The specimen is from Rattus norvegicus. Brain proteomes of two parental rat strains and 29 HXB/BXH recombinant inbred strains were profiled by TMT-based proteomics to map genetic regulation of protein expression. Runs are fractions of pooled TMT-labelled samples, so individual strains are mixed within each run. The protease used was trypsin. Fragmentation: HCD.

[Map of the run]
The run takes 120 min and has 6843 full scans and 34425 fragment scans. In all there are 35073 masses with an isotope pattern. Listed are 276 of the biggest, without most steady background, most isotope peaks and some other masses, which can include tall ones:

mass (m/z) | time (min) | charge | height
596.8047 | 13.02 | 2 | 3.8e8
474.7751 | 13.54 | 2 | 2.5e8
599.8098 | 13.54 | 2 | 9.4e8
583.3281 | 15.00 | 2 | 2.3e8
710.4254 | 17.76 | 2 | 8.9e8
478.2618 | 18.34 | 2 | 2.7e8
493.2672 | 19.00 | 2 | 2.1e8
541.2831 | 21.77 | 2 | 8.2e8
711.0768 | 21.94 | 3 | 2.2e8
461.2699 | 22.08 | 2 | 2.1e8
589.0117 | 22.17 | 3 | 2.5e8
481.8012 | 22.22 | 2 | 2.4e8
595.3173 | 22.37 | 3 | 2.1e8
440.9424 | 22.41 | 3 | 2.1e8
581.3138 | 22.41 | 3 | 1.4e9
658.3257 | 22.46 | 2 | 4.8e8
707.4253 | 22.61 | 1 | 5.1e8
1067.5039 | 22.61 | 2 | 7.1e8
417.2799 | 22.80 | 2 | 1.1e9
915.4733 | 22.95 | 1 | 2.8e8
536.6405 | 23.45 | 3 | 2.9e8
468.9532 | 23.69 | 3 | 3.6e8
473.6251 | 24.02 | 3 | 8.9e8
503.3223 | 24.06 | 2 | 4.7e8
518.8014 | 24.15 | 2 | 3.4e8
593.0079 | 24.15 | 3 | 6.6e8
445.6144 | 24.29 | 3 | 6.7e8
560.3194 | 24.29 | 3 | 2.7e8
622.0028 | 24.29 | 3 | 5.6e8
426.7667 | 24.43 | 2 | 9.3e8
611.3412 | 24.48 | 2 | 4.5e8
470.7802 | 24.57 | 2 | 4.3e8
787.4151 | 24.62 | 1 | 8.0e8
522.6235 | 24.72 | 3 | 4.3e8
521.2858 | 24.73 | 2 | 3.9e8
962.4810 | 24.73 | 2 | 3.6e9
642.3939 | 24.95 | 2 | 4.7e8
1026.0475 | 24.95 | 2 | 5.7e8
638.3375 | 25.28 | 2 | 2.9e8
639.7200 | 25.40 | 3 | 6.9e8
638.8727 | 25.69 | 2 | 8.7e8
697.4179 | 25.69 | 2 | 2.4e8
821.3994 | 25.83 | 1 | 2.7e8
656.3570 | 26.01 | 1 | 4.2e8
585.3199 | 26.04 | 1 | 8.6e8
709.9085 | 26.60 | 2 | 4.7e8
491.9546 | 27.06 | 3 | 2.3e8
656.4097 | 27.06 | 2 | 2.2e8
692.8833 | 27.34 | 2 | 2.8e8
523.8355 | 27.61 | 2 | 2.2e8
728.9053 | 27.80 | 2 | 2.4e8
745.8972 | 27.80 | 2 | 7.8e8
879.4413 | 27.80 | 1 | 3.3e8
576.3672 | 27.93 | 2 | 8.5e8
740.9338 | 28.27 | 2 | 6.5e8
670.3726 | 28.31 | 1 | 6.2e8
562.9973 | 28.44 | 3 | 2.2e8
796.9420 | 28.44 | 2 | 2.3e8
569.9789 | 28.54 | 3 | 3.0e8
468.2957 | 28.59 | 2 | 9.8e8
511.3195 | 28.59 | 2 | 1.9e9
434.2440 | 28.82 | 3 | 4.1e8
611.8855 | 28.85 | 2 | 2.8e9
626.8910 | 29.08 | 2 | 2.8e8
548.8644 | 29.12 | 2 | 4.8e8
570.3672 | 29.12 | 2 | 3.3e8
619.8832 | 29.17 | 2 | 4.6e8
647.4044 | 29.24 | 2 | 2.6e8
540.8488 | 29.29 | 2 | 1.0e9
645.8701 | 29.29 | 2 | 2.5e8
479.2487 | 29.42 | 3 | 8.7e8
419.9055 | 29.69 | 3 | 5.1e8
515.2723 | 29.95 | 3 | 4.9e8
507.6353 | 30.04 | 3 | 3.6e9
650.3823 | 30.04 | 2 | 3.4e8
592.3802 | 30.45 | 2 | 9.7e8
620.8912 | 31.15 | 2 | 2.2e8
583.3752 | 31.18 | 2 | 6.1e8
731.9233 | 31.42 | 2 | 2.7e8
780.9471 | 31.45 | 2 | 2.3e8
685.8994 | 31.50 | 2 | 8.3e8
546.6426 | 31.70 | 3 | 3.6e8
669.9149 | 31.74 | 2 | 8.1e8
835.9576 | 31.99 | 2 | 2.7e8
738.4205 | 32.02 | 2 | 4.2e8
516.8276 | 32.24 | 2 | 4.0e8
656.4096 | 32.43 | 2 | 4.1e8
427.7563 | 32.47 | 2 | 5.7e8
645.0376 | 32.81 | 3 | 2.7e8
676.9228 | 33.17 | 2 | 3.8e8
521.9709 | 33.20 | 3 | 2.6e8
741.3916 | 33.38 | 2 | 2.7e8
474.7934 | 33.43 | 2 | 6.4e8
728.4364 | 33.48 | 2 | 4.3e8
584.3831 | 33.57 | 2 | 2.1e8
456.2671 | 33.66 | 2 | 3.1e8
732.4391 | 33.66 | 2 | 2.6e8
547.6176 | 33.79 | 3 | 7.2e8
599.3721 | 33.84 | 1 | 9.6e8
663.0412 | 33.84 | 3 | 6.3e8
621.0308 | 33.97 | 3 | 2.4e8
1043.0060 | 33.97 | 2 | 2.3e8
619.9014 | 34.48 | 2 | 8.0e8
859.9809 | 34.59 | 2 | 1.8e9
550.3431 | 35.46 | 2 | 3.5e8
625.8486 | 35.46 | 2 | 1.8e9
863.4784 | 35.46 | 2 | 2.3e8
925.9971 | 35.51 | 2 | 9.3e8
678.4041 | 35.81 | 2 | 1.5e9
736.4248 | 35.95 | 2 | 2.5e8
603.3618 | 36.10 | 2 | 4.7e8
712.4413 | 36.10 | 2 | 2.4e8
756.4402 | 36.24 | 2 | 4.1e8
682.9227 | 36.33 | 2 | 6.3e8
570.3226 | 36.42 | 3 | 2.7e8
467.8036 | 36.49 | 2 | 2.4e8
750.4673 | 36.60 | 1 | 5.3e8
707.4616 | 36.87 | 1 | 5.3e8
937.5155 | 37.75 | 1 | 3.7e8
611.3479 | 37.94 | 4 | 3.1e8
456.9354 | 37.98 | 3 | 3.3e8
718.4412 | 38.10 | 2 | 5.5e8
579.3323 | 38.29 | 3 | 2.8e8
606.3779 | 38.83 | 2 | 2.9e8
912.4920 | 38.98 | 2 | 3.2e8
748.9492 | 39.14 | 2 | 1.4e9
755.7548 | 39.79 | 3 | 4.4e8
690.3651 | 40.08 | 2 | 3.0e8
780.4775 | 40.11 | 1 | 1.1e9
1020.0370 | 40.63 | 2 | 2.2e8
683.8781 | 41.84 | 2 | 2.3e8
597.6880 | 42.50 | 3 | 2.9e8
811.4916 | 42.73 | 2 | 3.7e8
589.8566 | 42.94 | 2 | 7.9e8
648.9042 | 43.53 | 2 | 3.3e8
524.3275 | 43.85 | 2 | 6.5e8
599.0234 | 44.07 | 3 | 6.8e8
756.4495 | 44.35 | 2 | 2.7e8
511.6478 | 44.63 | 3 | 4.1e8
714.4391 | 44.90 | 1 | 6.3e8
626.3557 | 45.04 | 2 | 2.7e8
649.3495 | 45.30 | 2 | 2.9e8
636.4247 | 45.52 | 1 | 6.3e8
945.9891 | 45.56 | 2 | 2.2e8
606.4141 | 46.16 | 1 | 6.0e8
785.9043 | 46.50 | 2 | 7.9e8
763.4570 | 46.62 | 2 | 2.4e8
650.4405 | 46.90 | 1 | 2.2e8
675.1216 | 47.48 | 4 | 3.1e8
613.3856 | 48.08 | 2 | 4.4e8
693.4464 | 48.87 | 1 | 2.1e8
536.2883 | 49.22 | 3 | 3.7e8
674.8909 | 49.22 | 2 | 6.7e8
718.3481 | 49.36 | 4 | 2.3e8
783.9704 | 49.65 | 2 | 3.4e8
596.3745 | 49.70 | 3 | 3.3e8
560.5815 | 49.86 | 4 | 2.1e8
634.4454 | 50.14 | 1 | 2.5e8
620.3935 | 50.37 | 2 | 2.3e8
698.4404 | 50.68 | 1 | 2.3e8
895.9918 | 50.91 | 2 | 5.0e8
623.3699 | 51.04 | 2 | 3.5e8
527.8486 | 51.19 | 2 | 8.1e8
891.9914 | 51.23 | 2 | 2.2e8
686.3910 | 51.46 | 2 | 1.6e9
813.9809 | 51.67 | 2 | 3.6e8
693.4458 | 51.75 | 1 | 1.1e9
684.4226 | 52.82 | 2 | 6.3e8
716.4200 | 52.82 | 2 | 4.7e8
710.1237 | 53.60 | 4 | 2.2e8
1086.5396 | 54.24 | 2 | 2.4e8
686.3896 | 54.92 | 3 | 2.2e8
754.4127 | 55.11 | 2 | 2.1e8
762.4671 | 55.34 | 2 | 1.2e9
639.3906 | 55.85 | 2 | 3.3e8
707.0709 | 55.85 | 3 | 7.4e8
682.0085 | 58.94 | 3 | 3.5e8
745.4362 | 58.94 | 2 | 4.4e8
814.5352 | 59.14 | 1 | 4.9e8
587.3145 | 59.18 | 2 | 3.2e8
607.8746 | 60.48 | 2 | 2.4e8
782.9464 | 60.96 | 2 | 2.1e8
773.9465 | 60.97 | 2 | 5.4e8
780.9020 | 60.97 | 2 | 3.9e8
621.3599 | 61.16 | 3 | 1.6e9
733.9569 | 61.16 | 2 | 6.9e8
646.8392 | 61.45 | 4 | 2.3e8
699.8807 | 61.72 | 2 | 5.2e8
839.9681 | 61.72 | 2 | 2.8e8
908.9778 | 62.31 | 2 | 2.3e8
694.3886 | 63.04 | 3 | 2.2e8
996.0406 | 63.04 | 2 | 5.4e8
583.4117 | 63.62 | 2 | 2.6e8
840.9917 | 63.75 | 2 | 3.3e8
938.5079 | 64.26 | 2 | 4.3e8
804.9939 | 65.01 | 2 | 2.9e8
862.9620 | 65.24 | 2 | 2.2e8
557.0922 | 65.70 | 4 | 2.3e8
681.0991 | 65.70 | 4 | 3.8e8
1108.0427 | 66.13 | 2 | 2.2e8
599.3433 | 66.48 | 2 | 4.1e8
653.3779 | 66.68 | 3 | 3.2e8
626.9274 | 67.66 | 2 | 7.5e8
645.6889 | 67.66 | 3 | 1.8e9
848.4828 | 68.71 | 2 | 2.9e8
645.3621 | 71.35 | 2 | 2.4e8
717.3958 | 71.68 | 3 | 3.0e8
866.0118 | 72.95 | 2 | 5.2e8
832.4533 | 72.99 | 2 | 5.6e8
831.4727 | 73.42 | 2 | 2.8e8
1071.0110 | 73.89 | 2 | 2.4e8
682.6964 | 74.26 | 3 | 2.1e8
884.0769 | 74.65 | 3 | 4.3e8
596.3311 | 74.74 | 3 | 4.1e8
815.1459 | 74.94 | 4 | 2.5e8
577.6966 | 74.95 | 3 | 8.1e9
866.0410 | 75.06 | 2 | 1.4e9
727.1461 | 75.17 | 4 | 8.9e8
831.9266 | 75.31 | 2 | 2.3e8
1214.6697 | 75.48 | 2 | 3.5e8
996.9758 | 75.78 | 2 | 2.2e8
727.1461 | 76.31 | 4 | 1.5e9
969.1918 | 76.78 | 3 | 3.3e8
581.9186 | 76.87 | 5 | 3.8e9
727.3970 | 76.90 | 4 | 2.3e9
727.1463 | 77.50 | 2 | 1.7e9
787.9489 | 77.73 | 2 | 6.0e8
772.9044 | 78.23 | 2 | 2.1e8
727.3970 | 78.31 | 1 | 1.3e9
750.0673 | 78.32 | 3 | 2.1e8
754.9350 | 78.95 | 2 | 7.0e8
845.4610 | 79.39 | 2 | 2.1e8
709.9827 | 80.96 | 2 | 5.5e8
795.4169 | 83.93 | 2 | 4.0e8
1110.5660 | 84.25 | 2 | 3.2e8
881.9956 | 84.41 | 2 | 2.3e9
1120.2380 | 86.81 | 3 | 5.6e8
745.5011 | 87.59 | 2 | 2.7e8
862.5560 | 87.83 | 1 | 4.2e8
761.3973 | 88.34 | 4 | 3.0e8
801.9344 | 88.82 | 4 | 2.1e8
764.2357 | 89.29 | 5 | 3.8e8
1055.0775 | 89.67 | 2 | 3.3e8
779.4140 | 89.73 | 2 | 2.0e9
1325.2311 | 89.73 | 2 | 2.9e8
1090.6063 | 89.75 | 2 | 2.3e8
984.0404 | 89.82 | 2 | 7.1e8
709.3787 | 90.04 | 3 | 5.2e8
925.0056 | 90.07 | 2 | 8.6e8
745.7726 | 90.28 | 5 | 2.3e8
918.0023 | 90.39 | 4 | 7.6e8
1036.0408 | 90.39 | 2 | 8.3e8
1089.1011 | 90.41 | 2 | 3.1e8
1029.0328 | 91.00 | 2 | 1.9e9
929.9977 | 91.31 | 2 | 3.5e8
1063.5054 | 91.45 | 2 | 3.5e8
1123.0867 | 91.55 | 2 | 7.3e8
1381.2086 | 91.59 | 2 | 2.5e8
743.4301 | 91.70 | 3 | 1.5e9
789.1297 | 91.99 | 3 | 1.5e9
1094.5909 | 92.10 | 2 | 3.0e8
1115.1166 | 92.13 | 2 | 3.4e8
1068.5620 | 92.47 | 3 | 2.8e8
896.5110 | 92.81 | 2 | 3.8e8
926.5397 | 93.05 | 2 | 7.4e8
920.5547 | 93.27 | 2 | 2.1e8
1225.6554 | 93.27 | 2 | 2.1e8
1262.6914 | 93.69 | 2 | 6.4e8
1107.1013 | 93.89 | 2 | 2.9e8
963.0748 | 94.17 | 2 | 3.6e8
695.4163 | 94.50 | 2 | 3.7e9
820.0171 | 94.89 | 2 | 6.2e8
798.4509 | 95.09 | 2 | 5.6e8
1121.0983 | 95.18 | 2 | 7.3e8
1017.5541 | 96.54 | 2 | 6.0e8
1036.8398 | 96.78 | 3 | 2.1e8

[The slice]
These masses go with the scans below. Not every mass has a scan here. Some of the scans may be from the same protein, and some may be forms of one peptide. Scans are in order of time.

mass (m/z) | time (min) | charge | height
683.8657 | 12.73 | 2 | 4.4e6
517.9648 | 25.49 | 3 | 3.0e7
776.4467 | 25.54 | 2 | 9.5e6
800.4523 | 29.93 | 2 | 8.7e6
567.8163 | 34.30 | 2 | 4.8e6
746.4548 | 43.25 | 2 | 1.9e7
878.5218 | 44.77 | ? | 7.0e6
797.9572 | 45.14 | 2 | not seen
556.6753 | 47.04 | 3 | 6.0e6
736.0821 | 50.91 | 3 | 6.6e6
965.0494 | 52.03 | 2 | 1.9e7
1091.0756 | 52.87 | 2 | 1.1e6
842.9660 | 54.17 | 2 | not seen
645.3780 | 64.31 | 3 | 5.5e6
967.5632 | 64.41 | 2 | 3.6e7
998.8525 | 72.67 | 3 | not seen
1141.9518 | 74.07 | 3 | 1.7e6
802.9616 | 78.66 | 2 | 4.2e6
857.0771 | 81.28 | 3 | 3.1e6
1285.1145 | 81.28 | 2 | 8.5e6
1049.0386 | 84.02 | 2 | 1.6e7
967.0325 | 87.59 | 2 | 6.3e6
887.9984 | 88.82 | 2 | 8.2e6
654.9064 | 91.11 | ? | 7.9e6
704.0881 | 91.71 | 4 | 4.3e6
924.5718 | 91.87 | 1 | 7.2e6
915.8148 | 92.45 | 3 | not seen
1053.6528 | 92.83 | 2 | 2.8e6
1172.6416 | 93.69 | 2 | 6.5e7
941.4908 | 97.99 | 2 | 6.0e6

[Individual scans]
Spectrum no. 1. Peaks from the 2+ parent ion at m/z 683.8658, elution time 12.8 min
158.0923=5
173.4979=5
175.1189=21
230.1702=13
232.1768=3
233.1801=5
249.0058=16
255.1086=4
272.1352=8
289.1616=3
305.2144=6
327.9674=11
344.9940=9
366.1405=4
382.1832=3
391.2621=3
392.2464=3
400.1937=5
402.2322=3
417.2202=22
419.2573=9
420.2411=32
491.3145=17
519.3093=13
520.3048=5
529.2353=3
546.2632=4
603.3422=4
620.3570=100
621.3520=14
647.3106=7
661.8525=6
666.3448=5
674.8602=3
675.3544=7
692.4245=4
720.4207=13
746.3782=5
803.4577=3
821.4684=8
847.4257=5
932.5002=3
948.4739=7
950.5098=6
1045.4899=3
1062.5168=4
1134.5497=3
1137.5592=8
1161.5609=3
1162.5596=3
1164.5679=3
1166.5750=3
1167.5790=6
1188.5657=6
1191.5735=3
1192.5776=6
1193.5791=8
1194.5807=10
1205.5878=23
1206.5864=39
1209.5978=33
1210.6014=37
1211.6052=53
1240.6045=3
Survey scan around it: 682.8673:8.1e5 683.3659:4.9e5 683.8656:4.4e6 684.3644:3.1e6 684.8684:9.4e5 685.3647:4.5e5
Best candidate: [TMTpro]-NTTVTEQNR
ID confidence: 99%
Competing matches: none
Protein: C-type lectin domain containing 16A (Clec16a, A0A8I5ZW56)
Assigned peaks:
158.09 → y1-NH3
175.12 → y1
272.14 → y2-NH3
289.16 → y2
305.21 → cleaved tag
391.26 → a1
400.19 → y3-NH3
417.22 → y3
419.26 → b1
520.30 → b2
529.24 → y4-NH3
546.26 → y4
603.34 → b3-H2O
621.35 → b3
647.31 → y5
674.86 → precursor-H2O++
675.35 → precursor-NH3++
692.42 → a4
720.42 → b4
746.38 → y6
803.46 → b5-H2O
821.47 → b5
847.43 → y7
932.50 → b6-H2O
948.47 → y8
950.51 → b6

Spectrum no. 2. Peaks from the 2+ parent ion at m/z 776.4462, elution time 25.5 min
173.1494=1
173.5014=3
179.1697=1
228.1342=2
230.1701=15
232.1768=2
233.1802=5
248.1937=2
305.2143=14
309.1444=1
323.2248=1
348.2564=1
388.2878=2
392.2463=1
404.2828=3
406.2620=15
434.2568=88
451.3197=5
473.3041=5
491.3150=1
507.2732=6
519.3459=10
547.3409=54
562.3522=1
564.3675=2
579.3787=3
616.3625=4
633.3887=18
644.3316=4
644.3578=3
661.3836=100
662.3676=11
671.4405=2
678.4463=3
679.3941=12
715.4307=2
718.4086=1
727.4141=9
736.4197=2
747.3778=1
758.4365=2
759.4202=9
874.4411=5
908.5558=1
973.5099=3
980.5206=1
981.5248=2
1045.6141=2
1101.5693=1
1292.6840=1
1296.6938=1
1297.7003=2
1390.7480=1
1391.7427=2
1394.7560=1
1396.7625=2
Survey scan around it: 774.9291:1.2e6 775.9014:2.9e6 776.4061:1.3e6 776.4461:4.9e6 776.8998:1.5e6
Best candidate: [TMTpro]-SDHMVVQK[TMTpro]
ID confidence: 90%
Competing matches: none
Protein: AP-3 complex subunit beta (Ap3b2, A0ABK0LE23)
Assigned peaks:
305.21 → cleaved tag
392.25 → b1
451.32 → y1
507.27 → b2
562.35 → y2-NH3
579.38 → y2
644.33 → b3
678.45 → y3
874.44 → b5
908.56 → y5
973.51 → b6
1045.61 → y6
1101.57 → b7

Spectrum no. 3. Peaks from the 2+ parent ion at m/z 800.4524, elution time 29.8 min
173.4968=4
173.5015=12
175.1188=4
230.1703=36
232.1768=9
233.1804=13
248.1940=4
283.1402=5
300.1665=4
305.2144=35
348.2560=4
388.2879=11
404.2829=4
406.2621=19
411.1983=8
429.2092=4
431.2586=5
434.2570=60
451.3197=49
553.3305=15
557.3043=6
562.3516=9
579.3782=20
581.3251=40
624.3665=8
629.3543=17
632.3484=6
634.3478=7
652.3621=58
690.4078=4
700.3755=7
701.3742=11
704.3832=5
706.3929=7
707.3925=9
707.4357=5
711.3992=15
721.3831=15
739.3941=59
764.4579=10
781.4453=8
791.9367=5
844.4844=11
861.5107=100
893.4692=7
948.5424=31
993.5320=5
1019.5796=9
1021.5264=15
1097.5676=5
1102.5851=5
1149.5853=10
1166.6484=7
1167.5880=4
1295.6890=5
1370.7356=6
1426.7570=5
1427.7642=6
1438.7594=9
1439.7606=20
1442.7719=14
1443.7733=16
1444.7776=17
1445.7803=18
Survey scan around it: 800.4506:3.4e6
Best candidate: [TMTpro]-EFASPGQQK[TMTpro]
ID confidence: 99%
Competing matches: none
Protein: Voltage-gated monoatomic cation channel TMEM109 (Tmem109, Q6AYQ4)
Assigned peaks:
283.14 → PGQ internal
305.21 → cleaved tag
406.26 → a1
411.20 → PGQQ internal
431.26 → y5++
434.26 → b1
451.32 → y1
553.33 → a2
562.35 → y2-NH3
579.38 → y2
581.33 → b2
624.37 → a3
634.35 → b3-H2O
652.36 → b3
690.41 → y3-NH3
707.44 → y3
711.40 → a4
721.38 → b4-H2O
739.39 → b4
764.46 → y4
791.94 → precursor-NH3++
844.48 → y5-NH3
861.51 → y5
893.47 → b6
948.54 → y6
993.53 → a7
1019.58 → y7
1021.53 → b7
1149.59 → b8
1166.65 → y8

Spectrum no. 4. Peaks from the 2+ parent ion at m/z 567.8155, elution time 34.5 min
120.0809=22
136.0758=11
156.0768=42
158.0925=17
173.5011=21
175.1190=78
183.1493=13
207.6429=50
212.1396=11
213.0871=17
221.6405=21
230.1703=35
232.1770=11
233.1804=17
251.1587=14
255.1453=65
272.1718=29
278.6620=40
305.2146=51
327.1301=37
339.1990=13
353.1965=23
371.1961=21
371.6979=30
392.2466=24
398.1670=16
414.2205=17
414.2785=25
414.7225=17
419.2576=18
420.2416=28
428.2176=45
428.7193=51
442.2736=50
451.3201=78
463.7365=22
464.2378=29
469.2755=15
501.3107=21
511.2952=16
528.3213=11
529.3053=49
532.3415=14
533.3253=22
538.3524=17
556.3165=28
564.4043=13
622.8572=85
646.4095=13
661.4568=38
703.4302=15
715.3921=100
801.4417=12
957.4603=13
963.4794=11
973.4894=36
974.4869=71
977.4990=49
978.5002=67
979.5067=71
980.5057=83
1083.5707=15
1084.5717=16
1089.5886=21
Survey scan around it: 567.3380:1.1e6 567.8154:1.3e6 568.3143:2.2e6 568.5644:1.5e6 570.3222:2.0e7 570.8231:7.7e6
Best candidate: [TMTpro]-DLLGC[Carbamidomethyl]PR
ID confidence: 98%
Competing matches: none
Protein: LON peptidase N-terminal domain and ring finger 2 (Lonrf2, D3ZX48)
Assigned peaks:
158.09 → y1-NH3
175.12 → y1
255.15 → y2-NH3
272.17 → y2
305.21 → cleaved tag
392.25 → a1
420.24 → b1
533.33 → b2
646.41 → b3
703.43 → b4
715.39 → y6

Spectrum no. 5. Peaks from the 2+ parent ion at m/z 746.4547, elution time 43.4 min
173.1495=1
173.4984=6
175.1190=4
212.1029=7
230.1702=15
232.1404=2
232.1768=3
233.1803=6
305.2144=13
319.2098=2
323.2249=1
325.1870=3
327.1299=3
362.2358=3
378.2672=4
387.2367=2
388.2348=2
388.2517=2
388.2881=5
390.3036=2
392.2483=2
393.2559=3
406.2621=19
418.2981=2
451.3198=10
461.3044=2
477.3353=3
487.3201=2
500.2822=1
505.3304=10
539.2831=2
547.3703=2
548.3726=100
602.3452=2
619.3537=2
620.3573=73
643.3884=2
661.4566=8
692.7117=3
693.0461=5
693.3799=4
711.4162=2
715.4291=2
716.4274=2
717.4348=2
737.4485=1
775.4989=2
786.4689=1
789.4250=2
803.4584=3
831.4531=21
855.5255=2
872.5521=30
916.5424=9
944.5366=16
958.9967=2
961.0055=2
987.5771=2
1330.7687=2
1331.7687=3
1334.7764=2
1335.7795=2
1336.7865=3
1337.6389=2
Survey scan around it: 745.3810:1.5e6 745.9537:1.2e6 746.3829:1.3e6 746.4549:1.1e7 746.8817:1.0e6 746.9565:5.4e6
Best candidate: [TMTpro]-TVDPNIPK[TMTpro]
ID confidence: 99%
Competing matches: none
Protein: Palmitoyl thioesterase CPT1C (Cpt1c, F1LN46)
Assigned peaks:
212.10 → PN internal
305.21 → cleaved tag
325.19 → PNI internal
327.13 → DPN internal
378.27 → a1
388.25 → y4++
406.26 → b1
451.32 → y1
477.34 → a2
487.32 → b2-H2O
505.33 → b2
548.37 → y2
602.35 → b3-H2O
620.36 → b3
661.46 → y3
737.45 → precursor-H2O++
775.50 → y4
803.46 → a5
831.45 → b5
855.53 → y5-NH3
872.55 → y5
916.54 → a6
944.54 → b6
987.58 → y6

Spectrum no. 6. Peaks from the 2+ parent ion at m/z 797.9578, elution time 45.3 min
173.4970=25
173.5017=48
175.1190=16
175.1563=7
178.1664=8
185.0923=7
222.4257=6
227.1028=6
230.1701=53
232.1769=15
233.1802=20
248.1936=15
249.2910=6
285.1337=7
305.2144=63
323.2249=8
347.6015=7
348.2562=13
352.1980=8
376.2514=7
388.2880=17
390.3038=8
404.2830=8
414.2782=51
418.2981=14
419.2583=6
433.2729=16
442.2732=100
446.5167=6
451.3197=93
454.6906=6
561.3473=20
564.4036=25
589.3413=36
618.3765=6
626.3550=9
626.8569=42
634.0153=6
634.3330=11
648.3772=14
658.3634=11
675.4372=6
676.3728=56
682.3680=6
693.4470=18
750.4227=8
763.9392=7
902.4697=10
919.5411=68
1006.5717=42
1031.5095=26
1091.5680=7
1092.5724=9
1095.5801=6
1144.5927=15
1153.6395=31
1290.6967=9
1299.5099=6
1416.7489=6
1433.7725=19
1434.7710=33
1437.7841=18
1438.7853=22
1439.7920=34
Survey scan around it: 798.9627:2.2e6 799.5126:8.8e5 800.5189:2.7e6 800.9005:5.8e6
Best candidate: [TMTpro]-HFSPEELK[TMTpro]
ID confidence: 99%
Competing matches: none
Protein: Alpha-crystallin B chain (Cryab, P23928)
Assigned peaks:
185.09 → SP internal
227.10 → PE internal
305.21 → cleaved tag
414.28 → a1
442.27 → b1
451.32 → y1
561.35 → a2
564.40 → y2
589.34 → b2
648.38 → a3
658.36 → b3-H2O
675.44 → y3-H2O
676.37 → b3
693.45 → y3
902.47 → b5
919.54 → y5
1006.57 → y6
1031.51 → b6
1144.59 → b7
1153.64 → y7

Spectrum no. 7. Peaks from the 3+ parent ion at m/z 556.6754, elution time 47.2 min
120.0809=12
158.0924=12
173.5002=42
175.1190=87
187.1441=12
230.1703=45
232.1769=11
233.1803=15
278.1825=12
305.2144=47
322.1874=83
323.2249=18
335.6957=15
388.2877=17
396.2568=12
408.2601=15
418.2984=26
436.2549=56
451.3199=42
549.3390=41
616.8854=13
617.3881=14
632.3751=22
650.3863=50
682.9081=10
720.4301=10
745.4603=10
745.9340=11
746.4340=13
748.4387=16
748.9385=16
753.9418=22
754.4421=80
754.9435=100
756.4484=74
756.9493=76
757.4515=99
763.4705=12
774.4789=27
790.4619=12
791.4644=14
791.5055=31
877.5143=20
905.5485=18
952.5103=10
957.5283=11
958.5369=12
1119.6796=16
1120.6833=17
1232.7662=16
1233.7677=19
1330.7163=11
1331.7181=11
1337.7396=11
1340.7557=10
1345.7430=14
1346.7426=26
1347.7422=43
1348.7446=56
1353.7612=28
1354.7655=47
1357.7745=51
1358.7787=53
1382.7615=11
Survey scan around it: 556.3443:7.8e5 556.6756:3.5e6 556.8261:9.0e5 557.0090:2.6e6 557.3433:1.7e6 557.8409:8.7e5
Best candidate: [TMTpro]-MLTINPSK[TMTpro]R
ID confidence: 99%
Competing matches: none
Protein: Calcium/calmodulin-dependent protein kinase type II subunit alpha (Camk2a, P11275)
Assigned peaks:
158.09 → y1-NH3
175.12 → y1
305.21 → cleaved tag
396.26 → y4++
408.26 → a1
436.25 → b1
549.34 → b2
616.89 → y8++
617.39 → y8++ M+1
632.38 → b3-H2O
650.39 → b3
745.46 → b4-H2O
763.47 → b4
774.48 → y4-NH3
791.51 → y4
877.51 → b5
905.55 → y5
1119.68 → y7
1120.68 → y7 M+1
1232.77 → y8
1233.77 → y8 M+1

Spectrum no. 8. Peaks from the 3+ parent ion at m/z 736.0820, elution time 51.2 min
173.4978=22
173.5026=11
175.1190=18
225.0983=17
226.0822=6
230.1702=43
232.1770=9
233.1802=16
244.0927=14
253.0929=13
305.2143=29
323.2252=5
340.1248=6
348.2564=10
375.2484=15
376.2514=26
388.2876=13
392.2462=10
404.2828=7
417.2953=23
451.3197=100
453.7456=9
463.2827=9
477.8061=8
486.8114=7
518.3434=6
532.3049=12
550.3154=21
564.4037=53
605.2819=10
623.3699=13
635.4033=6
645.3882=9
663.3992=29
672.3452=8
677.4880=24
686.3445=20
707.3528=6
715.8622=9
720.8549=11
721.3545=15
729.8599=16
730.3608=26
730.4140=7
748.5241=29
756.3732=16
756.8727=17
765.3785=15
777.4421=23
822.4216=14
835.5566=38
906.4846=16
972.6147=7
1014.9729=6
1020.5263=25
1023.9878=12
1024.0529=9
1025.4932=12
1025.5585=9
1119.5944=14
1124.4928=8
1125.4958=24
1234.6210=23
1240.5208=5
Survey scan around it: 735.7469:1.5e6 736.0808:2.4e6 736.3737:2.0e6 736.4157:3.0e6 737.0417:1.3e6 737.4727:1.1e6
Best candidate: [TMTpro]-ASSLNENVDHSALLK[TMTpro]
ID confidence: 99%
Competing matches: none
Protein: Neurabin-2 (Ppp1r9b, O35274)
Assigned peaks:
225.10 → HS internal
226.08 → NE-H2O internal
244.09 → NE internal
253.09 → DH internal
305.21 → cleaved tag
340.12 → DHS internal
348.26 → a1
376.25 → b1
451.32 → y1
463.28 → b2
477.81 → y6-H2O++
486.81 → y6++
532.30 → b3-H2O
550.32 → b3
564.40 → y2
635.40 → a4
645.39 → b4-H2O
663.40 → b4
677.49 → y3
686.34 → b10++
720.85 → b11-H2O++
721.35 → b11-H2O++ M+1
729.86 → b11++
730.36 → b11++ M+1
748.52 → y4
756.37 → b12-H2O++
756.87 → b12-NH3++
765.38 → b12++
777.44 → b5
835.56 → y5
906.48 → b6
972.61 → y6
1020.53 → b7
1119.59 → b8
1234.62 → b9

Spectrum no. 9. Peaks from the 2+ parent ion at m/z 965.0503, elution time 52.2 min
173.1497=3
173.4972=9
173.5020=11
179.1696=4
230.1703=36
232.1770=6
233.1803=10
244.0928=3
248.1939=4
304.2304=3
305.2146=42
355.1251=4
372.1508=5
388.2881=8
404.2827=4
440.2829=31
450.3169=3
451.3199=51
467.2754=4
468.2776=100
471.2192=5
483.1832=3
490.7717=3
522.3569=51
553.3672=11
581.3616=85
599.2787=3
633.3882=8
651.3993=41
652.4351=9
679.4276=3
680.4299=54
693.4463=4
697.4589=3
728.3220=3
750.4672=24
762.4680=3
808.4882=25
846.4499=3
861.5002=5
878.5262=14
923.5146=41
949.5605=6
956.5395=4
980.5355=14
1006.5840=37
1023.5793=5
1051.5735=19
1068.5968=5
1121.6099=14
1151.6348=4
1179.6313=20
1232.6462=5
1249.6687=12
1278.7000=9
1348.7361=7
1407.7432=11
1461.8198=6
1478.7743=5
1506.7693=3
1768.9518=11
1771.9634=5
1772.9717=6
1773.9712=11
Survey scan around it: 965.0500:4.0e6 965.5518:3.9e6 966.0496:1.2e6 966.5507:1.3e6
Best candidate: [TMTpro]-YLVQDGAQVEAK[TMTpro]
ID confidence: 99%
Competing matches: none
Protein: Ankyrin-3 (Ank3, O70511)
Assigned peaks:
244.09 → QD internal
305.21 → cleaved tag
372.15 → QDGA internal
440.28 → a1
451.32 → y1
468.28 → b1
522.36 → y2
553.37 → a2
581.36 → b2
633.39 → y3-H2O
651.40 → y3
652.44 → a3
680.43 → b3
750.47 → y4
808.49 → b4
861.50 → y5-NH3
878.53 → y5
923.51 → b5
949.56 → y6
956.54 → precursor-NH3++
980.54 → b6
1006.58 → y7
1023.58 → a7
1051.57 → b7
1121.61 → y8
1151.63 → a8
1179.63 → b8
1232.65 → y9-NH3
1249.67 → y9
1278.70 → b9
1348.74 → y10
1407.74 → b10
1461.82 → y11
1478.77 → b11

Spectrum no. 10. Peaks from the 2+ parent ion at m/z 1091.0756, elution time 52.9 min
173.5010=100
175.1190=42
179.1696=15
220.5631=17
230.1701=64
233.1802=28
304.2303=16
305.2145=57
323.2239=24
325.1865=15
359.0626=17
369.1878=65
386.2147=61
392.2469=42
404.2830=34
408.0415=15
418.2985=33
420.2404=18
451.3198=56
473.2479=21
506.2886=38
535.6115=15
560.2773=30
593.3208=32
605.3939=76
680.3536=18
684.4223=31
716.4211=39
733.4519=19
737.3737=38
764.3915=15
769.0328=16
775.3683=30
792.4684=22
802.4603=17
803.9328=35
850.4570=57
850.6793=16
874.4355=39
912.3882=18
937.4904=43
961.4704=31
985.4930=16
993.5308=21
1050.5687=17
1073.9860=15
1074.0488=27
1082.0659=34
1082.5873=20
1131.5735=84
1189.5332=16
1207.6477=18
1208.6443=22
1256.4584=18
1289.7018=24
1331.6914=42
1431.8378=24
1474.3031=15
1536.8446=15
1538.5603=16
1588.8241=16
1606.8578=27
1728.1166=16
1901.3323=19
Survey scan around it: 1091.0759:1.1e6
Best candidate: [TMTpro]-SNSSGLSIGTVVQSSSPGGR
ID confidence: 99%
Competing matches: none
Protein: Serine/threonine-protein kinase Nek9 (Nek9, A0A8I6AQL7)
Assigned peaks:
175.12 → y1
305.21 → cleaved tag
369.19 → y4-NH3
386.21 → y4
392.25 → b1
473.25 → y5
506.29 → b2
560.28 → y6
593.32 → b3
680.35 → b4
737.37 → b5
775.37 → y8
850.46 → b6
874.44 → y9
937.49 → b7
1050.57 → b8
1082.07 → precursor-H2O++
1131.57 → y12
1208.64 → b10
1289.70 → b11-H2O
1331.69 → y14
1588.82 → y17

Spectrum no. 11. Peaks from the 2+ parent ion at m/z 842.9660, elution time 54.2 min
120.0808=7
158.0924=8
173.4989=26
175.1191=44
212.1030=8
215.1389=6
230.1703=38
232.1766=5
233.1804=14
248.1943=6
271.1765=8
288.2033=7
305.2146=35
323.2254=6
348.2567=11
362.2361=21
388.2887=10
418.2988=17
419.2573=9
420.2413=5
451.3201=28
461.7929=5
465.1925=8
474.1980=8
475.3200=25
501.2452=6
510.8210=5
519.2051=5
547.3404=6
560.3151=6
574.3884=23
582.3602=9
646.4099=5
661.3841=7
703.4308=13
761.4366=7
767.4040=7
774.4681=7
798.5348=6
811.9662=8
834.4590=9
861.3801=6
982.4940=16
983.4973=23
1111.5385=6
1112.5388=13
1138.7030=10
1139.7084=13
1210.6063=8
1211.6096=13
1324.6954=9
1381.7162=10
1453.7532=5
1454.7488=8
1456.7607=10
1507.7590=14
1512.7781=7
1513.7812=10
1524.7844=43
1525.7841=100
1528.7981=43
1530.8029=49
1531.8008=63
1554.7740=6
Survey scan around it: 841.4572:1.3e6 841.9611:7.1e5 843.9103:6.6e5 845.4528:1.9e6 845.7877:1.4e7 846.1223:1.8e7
Best candidate: [TMTpro]-GLVESQSSFGTLR
ID confidence: 99%
Competing matches: none
Protein: Gasdermin E (Gsdme, F1MAG0)
Assigned peaks:
120.08 → imm(F)
158.09 → y1-NH3
175.12 → y1
271.18 → y2-NH3
288.20 → y2
305.21 → cleaved tag
362.24 → b1
475.32 → b2
574.39 → b3
703.43 → b4
767.40 → y7
982.49 → y9
1111.54 → y10
1210.61 → y11

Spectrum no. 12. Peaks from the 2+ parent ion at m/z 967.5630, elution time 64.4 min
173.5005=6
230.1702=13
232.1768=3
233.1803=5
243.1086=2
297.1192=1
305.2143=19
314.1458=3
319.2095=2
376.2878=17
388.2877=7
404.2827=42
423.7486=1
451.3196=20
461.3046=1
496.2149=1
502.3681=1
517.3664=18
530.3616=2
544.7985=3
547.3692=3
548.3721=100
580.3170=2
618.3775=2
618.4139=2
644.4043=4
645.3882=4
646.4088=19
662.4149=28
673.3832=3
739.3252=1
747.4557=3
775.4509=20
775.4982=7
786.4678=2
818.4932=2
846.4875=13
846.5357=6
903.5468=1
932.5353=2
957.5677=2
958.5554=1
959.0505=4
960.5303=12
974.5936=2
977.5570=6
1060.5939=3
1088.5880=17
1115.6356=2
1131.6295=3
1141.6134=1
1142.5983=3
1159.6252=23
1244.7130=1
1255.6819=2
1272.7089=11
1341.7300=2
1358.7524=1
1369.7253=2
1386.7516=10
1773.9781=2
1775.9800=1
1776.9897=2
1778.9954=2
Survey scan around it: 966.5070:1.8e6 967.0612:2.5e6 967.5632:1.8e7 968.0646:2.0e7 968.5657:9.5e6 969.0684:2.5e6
Best candidate: [TMTpro]-VLEEANQAINPK[TMTpro]
ID confidence: 99%
Competing matches: none
Protein: a variant or close relative of Probable ATP-dependent RNA helicase DDX5 (Ddx5, A0A8I6G4Y3)
Assigned peaks:
243.11 → NQ internal
305.21 → cleaved tag
314.15 → ANQ internal
376.29 → a1
404.28 → b1
451.32 → y1
517.37 → b2
530.36 → y2-H2O
548.37 → y2
618.41 → a3
644.40 → y3-H2O
645.39 → y3-NH3
646.41 → b3
662.41 → y3
747.46 → a4
775.45 → b4
775.50 → y4
818.49 → a5
846.49 → b5
846.54 → y5
932.54 → a6
957.57 → y6-NH3
958.56 → precursor-H2O++
959.05 → precursor-NH3++
960.53 → b6
974.59 → y6
1060.59 → a7
1088.59 → b7
1131.63 → a8
1141.61 → b8-H2O
1142.60 → b8-NH3
1159.63 → b8
1244.71 → a9
1255.68 → b9-NH3
1272.71 → b9
1358.75 → a10
1369.73 → b10-NH3
1386.75 → b10

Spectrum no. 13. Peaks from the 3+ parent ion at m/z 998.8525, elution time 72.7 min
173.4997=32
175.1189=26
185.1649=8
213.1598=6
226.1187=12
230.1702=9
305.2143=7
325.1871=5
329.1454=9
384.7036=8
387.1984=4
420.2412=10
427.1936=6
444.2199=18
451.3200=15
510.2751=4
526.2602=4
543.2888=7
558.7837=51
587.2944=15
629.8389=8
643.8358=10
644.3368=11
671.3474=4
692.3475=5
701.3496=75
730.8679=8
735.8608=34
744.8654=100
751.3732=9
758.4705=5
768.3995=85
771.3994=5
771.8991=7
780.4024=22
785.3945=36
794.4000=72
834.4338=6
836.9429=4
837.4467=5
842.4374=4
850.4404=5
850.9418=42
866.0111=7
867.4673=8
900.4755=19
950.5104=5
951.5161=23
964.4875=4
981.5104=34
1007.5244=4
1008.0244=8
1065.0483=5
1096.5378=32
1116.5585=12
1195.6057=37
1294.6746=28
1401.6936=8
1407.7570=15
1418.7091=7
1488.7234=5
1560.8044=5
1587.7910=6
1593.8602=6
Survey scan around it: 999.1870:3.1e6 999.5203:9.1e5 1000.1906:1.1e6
Best candidate: [TMTpro]-DRPQEADGIDSVIVVDNVPQVGPDR
ID confidence: 99%
Competing matches: none
Protein: Eukaryotic translation initiation factor 3 subunit B (Eif3b, Q4G061)
Assigned peaks:
175.12 → y1
185.16 → VI-CO internal
213.16 → VI internal
226.12 → PQ internal
305.21 → cleaved tag
325.19 → VPQ internal
329.15 → QEA internal
384.70 → y7++
387.20 → y3
420.24 → b1
427.19 → y4-NH3
444.22 → y4
526.26 → y5-NH3
543.29 → y5
558.78 → b7++
587.29 → b8++
643.84 → b9++
644.34 → b9++ M+1
671.35 → y6
692.35 → b10-H2O++
701.35 → b10++
735.86 → b11-H2O++
744.87 → b11++
751.37 → y7-NH3
768.40 → y7
785.39 → b12-H2O++
794.40 → b12++
850.44 → y8-NH3
850.94 → b13++
867.47 → y8
900.48 → b14++
964.49 → y9-NH3
981.51 → y9
1007.52 → b16++
1008.02 → b16++ M+1
1096.54 → y10
1116.56 → b7
1195.61 → y11
1294.67 → y12
1401.69 → b10
1407.76 → y13
1488.72 → b11
1587.79 → b12
1593.86 → y15

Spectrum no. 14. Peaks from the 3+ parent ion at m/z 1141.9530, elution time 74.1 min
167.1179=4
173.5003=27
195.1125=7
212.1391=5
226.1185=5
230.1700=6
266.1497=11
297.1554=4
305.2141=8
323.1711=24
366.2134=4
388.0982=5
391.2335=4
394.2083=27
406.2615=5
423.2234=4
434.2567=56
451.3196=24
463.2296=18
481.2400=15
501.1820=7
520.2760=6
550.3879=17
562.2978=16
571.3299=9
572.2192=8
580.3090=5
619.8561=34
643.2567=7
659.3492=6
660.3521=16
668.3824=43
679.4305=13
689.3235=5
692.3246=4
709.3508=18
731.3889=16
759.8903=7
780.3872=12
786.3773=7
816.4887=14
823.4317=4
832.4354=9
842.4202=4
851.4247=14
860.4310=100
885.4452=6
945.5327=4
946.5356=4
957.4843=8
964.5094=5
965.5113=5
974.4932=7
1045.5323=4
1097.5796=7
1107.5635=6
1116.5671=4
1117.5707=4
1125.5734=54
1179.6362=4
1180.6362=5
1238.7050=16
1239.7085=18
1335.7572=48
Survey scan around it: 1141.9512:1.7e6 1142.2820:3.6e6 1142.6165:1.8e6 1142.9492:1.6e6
Best candidate: [TMTpro]-EPEAEPPAPPQASVEAALPPPVEHEVK[TMTpro]
ID confidence: 90%
Competing matches: none
Protein: Apoptotic chromatin condensation inducer in the nucleus (Acin1, E9PST5)
Assigned peaks:
167.12 → PP-CO internal
195.11 → PP internal
226.12 → PQ internal
266.15 → PPA internal
297.16 → PQA internal
305.21 → cleaved tag
323.17 → PPQ internal
391.23 → PPPV internal
394.21 → APPQ internal
406.26 → a1
423.22 → PPVE internal
434.26 → b1
451.32 → y1
463.23 → PVEH internal
481.24 → PPQAS internal
520.28 → PPPVE internal
550.39 → y2
562.30 → PAPPQA internal
571.33 → y7++
580.31 → PPQASV internal
619.86 → y8++
660.35 → b3
668.38 → y9++
679.43 → y3
689.32 → PPVEHE internal
731.39 → b4
816.49 → y4
832.44 → a5
842.42 → b5-H2O
860.43 → b5
945.53 → y5
946.54 → y5 M+1
957.48 → b6
1097.58 → a8
1107.56 → b8-H2O
1125.57 → b8
1238.71 → y8
1239.71 → y8 M+1
1335.76 → y9

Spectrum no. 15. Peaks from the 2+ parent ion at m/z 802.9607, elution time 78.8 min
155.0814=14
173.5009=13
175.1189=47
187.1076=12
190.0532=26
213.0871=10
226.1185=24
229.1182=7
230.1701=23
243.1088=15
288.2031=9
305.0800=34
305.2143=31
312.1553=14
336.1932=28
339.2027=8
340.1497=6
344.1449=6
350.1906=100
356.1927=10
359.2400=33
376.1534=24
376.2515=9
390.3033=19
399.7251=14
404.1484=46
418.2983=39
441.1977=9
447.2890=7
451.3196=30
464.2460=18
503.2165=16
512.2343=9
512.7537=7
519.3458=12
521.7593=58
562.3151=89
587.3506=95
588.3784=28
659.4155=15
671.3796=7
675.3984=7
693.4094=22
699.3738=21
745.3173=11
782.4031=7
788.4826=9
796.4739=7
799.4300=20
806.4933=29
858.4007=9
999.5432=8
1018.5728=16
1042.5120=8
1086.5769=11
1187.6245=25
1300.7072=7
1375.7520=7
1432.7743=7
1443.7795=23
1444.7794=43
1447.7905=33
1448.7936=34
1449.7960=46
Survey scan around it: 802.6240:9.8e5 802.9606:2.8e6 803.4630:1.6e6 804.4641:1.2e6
Best candidate: [TMTpro]-LTSSLPDVEALR
ID confidence: 99%
Competing matches: none
Protein: Probable E3 ubiquitin-protein ligase HERC4 (Herc4, Q5PQN1)
Assigned peaks:
175.12 → y1
288.20 → y2
305.21 → cleaved tag
312.16 → PDV internal
344.14 → DVE internal
359.24 → y3
390.30 → a1
418.30 → b1
441.20 → PDVE internal
512.23 → PDVEA internal
519.35 → b2
587.35 → y5
675.40 → b4-H2O
693.41 → b4
782.40 → y7-NH3
788.48 → b5-H2O
799.43 → y7
806.49 → b5
999.54 → y9
1018.57 → b7
1086.58 → y10
1187.62 → y11

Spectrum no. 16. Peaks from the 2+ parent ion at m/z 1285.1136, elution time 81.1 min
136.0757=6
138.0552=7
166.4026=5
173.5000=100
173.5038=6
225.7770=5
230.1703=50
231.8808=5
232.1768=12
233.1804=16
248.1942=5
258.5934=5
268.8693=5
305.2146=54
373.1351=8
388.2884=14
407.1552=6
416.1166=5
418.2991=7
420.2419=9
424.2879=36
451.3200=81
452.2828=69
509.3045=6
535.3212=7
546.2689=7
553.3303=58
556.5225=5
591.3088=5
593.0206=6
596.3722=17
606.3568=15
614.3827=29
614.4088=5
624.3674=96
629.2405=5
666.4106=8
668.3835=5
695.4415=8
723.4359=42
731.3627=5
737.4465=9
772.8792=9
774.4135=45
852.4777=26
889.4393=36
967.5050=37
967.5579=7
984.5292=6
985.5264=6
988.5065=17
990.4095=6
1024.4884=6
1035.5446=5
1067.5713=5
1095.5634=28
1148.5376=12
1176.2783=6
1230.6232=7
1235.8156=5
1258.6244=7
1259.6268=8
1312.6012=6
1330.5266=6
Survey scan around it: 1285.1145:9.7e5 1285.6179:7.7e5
Best candidate: [TMTpro]-FTAVEDQYYC[Carbamidomethyl]VDC[Carbamidomethyl]YK[TMTpro]
ID confidence: 99%
Competing matches: none
Protein: Four and a half LIM domains protein 1 (Fhl1, Q9WUH4)
Assigned peaks:
136.08 → imm(Y)
305.21 → cleaved tag
373.14 → EDQ internal
407.16 → DQY internal
424.29 → a1
451.32 → y1
452.28 → b1
535.32 → b2-H2O
553.33 → b2
596.37 → a3
606.36 → b3-H2O
614.38 → y2
624.37 → b3
695.44 → a4
723.44 → b4
774.41 → y3
852.48 → b5
889.44 → y4
967.51 → b6
988.51 → y5
1067.57 → a7
1095.56 → b7
1148.54 → y6
1258.62 → b8
1259.63 → b8 M+1

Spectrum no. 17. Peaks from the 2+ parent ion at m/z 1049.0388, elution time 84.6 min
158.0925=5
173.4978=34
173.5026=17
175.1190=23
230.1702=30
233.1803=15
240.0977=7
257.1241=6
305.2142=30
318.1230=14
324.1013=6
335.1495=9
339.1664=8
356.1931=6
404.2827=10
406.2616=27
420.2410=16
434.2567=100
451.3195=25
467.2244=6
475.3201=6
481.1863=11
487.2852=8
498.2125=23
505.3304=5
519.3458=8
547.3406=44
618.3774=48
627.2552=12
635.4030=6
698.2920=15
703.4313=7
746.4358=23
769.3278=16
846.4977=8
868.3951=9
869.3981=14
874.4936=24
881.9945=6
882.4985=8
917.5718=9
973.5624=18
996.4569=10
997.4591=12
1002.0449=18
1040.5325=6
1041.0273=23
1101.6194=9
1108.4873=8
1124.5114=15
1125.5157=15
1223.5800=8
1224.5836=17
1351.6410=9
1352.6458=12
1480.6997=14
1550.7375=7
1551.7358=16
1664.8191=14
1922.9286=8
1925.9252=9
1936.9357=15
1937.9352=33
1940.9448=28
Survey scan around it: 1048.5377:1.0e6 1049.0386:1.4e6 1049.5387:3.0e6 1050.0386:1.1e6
Best candidate: [TMTpro]-ELAQQVQQVAAEYC[Carbamidomethyl]R
ID confidence: 99%
Competing matches: none
Protein: Probable ATP-dependent RNA helicase DDX5 (Ddx5, A0A8I6G4Y3)
Assigned peaks:
158.09 → y1-NH3
175.12 → y1
257.12 → QQ internal
305.21 → cleaved tag
318.12 → y2-NH3
324.10 → YC[Carbamidomethyl] internal
335.15 → y2
356.19 → QQV internal
406.26 → a1
434.26 → b1
481.19 → y3-NH3
498.21 → y3
519.35 → a2
547.34 → b2
618.38 → b3
627.26 → y4
698.29 → y5
746.44 → b4
769.33 → y6
846.50 → a5
868.40 → y7
874.49 → b5
973.56 → b6
996.46 → y8
997.46 → y8 M+1
1040.53 → precursor-NH3++
1101.62 → b7
1124.51 → y9
1125.52 → y9 M+1
1223.58 → y10
1351.64 → y11
1352.65 → y11 M+1
1550.74 → y13

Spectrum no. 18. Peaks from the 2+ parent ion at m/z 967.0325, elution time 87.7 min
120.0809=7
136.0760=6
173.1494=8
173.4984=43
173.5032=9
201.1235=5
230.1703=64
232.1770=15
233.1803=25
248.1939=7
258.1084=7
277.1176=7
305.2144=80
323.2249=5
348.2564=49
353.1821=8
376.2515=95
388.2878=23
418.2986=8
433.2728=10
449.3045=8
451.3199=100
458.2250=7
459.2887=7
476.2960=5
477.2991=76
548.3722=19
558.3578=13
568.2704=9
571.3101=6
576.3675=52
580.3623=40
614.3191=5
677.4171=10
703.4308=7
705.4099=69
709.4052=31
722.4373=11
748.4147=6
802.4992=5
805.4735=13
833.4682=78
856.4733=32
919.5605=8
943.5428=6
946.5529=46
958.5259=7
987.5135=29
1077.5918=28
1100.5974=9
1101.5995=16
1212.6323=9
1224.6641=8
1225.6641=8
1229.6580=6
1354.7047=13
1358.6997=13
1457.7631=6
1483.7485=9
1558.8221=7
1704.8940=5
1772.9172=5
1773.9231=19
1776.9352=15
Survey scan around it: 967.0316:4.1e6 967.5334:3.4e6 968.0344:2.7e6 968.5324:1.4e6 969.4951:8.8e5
Best candidate: [TMTpro]-ATVEQLMFEEK[TMTpro]
ID confidence: 99%
Competing matches: none
Protein: Rab GTPase-binding effector protein 1 (Rabep1, O35550)
Assigned peaks:
120.08 → imm(F)
201.12 → TV internal
258.11 → EQ internal
277.12 → FE internal
305.21 → cleaved tag
348.26 → a1
376.25 → b1
449.30 → a2
451.32 → y1
458.23 → TVEQ internal
459.29 → b2-H2O
477.30 → b2
548.37 → a3
558.36 → b3-H2O
576.37 → b3
580.36 → y2
677.42 → a4
705.41 → b4
709.41 → y3
805.47 → a5
833.47 → b5
856.47 → y4
946.55 → b6
958.53 → precursor-NH3++
987.51 → y5
1077.59 → b7
1100.60 → y6
1224.66 → b8
1225.66 → b8 M+1

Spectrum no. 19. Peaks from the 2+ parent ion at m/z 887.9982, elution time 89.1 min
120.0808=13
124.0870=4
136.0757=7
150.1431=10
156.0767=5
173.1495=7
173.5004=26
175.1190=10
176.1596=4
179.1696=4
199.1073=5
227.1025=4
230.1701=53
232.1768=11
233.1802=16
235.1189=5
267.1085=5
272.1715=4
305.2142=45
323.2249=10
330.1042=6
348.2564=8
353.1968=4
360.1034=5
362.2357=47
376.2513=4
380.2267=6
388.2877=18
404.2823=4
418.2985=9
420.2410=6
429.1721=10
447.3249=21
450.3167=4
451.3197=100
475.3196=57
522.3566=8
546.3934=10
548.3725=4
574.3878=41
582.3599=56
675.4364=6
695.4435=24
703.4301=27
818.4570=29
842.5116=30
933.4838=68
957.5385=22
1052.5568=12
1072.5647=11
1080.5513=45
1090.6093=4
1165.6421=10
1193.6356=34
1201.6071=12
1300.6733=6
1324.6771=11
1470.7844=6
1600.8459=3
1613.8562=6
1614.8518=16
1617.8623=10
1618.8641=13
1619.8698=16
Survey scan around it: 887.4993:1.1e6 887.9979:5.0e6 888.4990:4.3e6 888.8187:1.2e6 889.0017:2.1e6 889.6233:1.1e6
Best candidate: [TMTpro]-GLVEDDFLMK[TMTpro]
ID confidence: 99%
Competing matches: none
Protein: SET binding factor 1 (Sbf1, M0RAP5)
Assigned peaks:
120.08 → imm(F)
305.21 → cleaved tag
360.10 → EDD internal
362.24 → b1
447.32 → a2
451.32 → y1
475.32 → b2
546.39 → a3
574.39 → b3
582.36 → y2
675.44 → a4
695.44 → y3
703.43 → b4
818.46 → b5
842.51 → y4
933.48 → b6
957.54 → y5
1052.56 → a7
1072.56 → y6
1080.55 → b7
1165.64 → a8
1193.64 → b8
1201.61 → y7
1300.67 → y8
1324.68 → b9

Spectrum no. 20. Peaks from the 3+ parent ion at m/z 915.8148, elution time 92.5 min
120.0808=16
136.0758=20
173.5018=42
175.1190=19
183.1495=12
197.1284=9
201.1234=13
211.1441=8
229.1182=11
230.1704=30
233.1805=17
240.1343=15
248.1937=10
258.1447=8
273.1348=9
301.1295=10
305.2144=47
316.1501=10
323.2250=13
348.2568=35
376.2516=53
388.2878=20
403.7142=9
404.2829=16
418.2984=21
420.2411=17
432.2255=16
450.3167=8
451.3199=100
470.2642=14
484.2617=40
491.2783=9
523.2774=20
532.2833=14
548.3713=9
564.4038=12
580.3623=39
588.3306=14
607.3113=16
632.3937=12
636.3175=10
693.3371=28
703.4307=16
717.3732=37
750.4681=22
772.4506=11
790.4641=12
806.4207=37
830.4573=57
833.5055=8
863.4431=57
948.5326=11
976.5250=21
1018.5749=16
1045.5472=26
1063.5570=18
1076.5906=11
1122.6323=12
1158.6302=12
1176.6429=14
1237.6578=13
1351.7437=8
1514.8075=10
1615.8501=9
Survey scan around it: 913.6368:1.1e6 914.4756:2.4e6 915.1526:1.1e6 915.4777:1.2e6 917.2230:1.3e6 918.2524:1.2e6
Best candidate: [TMTpro]-DSEGLGISIIGMGAGADM[Oxidation]GLEK[TMTpro]
ID confidence: 65%
Competing matches: [TMTpro]-DSEGLGISIIGM[Oxidation]GAGADMGLEK[TMTpro] (confidence 35%)
These differ only in where the modification sits.
Protein: Neurabin-2 (Ppp1r9b, O35274)
Assigned peaks, taking the likeliest candidate:
240.13 → GIS-H2O internal
258.14 → GIS internal
305.21 → cleaved tag
420.24 → b1
451.32 → y1
580.36 → y2
636.32 → b3
693.34 → b4
750.47 → y4
806.42 → b5
833.51 → y5-CH4SO
863.44 → b6
948.53 → a7
976.53 → b7
1045.55 → b8-H2O
1063.56 → b8
1076.59 → y8-CH4SO
1158.63 → b9-H2O
1176.64 → b9

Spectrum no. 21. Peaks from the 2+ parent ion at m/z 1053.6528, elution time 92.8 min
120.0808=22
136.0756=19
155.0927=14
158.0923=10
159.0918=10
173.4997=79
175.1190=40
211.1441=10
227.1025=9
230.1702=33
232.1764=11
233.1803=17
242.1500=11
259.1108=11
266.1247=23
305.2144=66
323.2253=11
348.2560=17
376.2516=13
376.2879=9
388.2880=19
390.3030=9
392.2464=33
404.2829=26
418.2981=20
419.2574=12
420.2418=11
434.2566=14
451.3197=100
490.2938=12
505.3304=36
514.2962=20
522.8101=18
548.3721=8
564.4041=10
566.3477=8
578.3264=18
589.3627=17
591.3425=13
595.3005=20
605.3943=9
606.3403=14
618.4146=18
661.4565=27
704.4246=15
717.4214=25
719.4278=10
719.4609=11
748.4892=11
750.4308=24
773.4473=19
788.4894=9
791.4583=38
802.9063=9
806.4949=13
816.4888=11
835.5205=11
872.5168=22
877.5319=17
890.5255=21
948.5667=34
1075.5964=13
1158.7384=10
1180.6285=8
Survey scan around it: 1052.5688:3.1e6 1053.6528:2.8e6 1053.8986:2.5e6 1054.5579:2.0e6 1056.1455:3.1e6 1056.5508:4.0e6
Best candidate: [TMTpro]-SIITSAAPLISSPLK[TMTpro]
ID confidence: 99%
Competing matches: none
Protein: Ankyrin-3 (Ank3, O70511)
Assigned peaks:
305.21 → cleaved tag
392.25 → b1
451.32 → y1
505.33 → b2
564.40 → y2
618.41 → b3
661.46 → y3
719.46 → b4
748.49 → y4
788.49 → b5-H2O
806.49 → b5
835.52 → y5
877.53 → b6
948.57 → b7
1158.74 → y8

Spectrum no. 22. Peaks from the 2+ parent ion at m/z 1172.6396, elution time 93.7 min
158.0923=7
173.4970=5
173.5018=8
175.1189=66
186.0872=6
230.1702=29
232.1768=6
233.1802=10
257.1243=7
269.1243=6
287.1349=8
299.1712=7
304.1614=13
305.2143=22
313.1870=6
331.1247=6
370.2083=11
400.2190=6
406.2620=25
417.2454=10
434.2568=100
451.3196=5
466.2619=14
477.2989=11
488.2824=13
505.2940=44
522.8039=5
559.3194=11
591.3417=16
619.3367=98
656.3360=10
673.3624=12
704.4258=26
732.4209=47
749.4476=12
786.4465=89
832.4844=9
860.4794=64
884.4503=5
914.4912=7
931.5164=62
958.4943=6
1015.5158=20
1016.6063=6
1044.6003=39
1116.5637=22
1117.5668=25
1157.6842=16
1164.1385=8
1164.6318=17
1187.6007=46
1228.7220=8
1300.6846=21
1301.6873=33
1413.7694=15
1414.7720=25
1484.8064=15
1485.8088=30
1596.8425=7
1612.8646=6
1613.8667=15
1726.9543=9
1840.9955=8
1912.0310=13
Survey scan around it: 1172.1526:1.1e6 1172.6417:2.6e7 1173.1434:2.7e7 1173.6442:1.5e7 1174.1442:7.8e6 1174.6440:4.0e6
Best candidate: [TMTpro]-EANLQALIATGGDINAAIER
ID confidence: 99%
Competing matches: none
Protein: Ubiquilin 2 (Ubqln2, D4AA63)
Assigned peaks:
158.09 → y1-NH3
175.12 → y1
186.09 → AN internal
257.12 → NAA internal
287.13 → y2-NH3
299.17 → ANL internal
304.16 → y2
305.21 → cleaved tag
313.19 → LQA internal
331.12 → TGGD internal
370.21 → INAA internal
400.22 → y3-NH3
406.26 → a1
417.25 → y3
434.26 → b1
477.30 → a2
488.28 → y4
505.29 → b2
559.32 → y5
591.34 → a3
619.34 → b3
656.34 → y6-NH3
673.36 → y6
704.43 → a4
732.42 → b4
786.45 → y7
832.48 → a5
860.48 → b5
884.45 → y8-NH3
914.49 → b6-NH3
931.52 → b6
958.49 → y9
1015.52 → y10
1016.61 → a7
1044.60 → b7
1116.56 → y11
1117.57 → y11 M+1
1157.68 → b8
1164.14 → precursor-NH3++
1164.63 → precursor-NH3++ M+1
1187.60 → y12
1228.72 → b9
1300.68 → y13
1413.77 → y14
1414.77 → y14 M+1
1484.81 → y15
1612.86 → y16

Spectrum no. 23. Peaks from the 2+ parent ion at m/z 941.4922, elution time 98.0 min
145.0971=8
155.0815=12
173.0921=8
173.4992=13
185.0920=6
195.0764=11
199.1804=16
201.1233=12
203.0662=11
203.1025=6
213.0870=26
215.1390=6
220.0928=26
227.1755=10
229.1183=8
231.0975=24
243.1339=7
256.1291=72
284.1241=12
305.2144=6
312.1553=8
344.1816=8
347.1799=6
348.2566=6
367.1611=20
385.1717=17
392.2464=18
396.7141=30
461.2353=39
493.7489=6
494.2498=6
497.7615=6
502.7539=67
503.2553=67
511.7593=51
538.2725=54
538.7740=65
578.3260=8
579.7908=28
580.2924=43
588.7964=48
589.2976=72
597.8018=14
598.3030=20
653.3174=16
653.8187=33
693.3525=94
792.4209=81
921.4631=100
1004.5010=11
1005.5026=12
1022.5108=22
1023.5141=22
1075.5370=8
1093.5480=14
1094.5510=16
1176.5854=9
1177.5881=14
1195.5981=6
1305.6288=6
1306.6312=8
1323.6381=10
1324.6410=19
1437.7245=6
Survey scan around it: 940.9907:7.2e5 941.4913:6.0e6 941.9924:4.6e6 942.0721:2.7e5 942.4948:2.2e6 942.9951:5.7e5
Best candidate: [TMTpro]-SWDVETATELLLSN
ID confidence: 99%
Competing matches: none
Protein: Ubiquitin-conjugating enzyme E2 K (Ube2k, A0A8I6A356)
Assigned peaks:
203.07 → y2-NH3
220.09 → y2
305.21 → cleaved tag
344.18 → TEL internal
392.25 → b1
578.33 → b2
693.35 → b3
792.42 → b4
921.46 → b5
1004.50 → b6-H2O
1005.50 → b6-H2O M+1
1022.51 → b6
1023.51 → b6 M+1
1075.54 → b7-H2O
1093.55 → b7
1094.55 → b7 M+1
1176.59 → b8-H2O
1305.63 → b9-H2O
1306.63 → b9-H2O M+1
1323.64 → b9

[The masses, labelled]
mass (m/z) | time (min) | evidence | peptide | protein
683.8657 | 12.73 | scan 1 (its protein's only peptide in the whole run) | [TMTpro]-NTTVTEQNR | Clec16a (rests on one peptide)
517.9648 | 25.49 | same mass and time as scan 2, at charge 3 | [TMTpro]-SDHMVVQK[TMTpro] | Ap3b2
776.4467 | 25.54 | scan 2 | [TMTpro]-SDHMVVQK[TMTpro] | Ap3b2
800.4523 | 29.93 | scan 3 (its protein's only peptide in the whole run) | [TMTpro]-EFASPGQQK[TMTpro] | Tmem109 (rests on one peptide)
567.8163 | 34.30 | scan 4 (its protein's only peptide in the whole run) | [TMTpro]-DLLGC[Carbamidomethyl]PR | Lonrf2 (rests on one peptide)
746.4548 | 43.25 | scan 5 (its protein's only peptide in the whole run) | [TMTpro]-TVDPNIPK[TMTpro] | Cpt1c (rests on one peptide)
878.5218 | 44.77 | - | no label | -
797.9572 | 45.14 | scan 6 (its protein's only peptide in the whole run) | [TMTpro]-HFSPEELK[TMTpro] | Cryab (rests on one peptide)
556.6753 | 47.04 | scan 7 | [TMTpro]-MLTINPSK[TMTpro]R | Camk2a
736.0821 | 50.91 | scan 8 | [TMTpro]-ASSLNENVDHSALLK[TMTpro] | Ppp1r9b
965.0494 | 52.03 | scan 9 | [TMTpro]-YLVQDGAQVEAK[TMTpro] | Ank3
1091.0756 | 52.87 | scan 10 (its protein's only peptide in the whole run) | [TMTpro]-SNSSGLSIGTVVQSSSPGGR | Nek9 (rests on one peptide)
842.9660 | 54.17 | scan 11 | [TMTpro]-GLVESQSSFGTLR | Gsdme
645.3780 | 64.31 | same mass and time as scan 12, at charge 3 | [TMTpro]-VLEEANQAINPK[TMTpro] | a variant or close relative of Ddx5
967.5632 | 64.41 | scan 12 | [TMTpro]-VLEEANQAINPK[TMTpro] | a variant or close relative of Ddx5
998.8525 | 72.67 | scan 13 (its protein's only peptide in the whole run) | [TMTpro]-DRPQEADGIDSVIVVDNVPQVGPDR | Eif3b (rests on one peptide)
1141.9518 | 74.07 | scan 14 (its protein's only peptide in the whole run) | [TMTpro]-EPEAEPPAPPQASVEAALPPPVEHEVK[TMTpro] | Acin1 (rests on one peptide)
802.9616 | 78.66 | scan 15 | [TMTpro]-LTSSLPDVEALR | Herc4
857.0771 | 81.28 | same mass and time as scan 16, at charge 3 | [TMTpro]-FTAVEDQYYC[Carbamidomethyl]VDC[Carbamidomethyl]YK[TMTpro] | Fhl1
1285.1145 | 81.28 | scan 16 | [TMTpro]-FTAVEDQYYC[Carbamidomethyl]VDC[Carbamidomethyl]YK[TMTpro] | Fhl1
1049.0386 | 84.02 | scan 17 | [TMTpro]-ELAQQVQQVAAEYC[Carbamidomethyl]R | Ddx5
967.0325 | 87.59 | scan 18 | [TMTpro]-ATVEQLMFEEK[TMTpro] | Rabep1
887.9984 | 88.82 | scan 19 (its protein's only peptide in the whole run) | [TMTpro]-GLVEDDFLMK[TMTpro] | Sbf1 (rests on one peptide)
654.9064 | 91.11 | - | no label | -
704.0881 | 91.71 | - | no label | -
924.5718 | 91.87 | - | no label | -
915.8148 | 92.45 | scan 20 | [TMTpro]-DSEGLGISIIGMGAGADM[Oxidation]GLEK[TMTpro] (site uncertain) | Ppp1r9b
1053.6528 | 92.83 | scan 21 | [TMTpro]-SIITSAAPLISSPLK[TMTpro] | Ank3
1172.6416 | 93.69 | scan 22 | [TMTpro]-EANLQALIATGGDINAAIER | Ubqln2
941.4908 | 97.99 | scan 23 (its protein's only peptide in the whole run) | [TMTpro]-SWDVETATELLLSN | Ube2k (rests on one peptide)

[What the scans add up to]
- Scans 8 and 20: 2 peptides of Neurabin-2 (Ppp1r9b, O35274). These scans cover residues 98-112 and 502-523 of its 817 residues.
- Scans 9 and 21: 2 peptides of Ankyrin-3 (Ank3, O70511). These scans cover residues 492-503 and 1661-1675 of its 2622 residues.
- Scans 12 and 17: 2 peptides of Probable ATP-dependent RNA helicase DDX5 (Ddx5, A0A8I6G4Y3) or of its close relatives.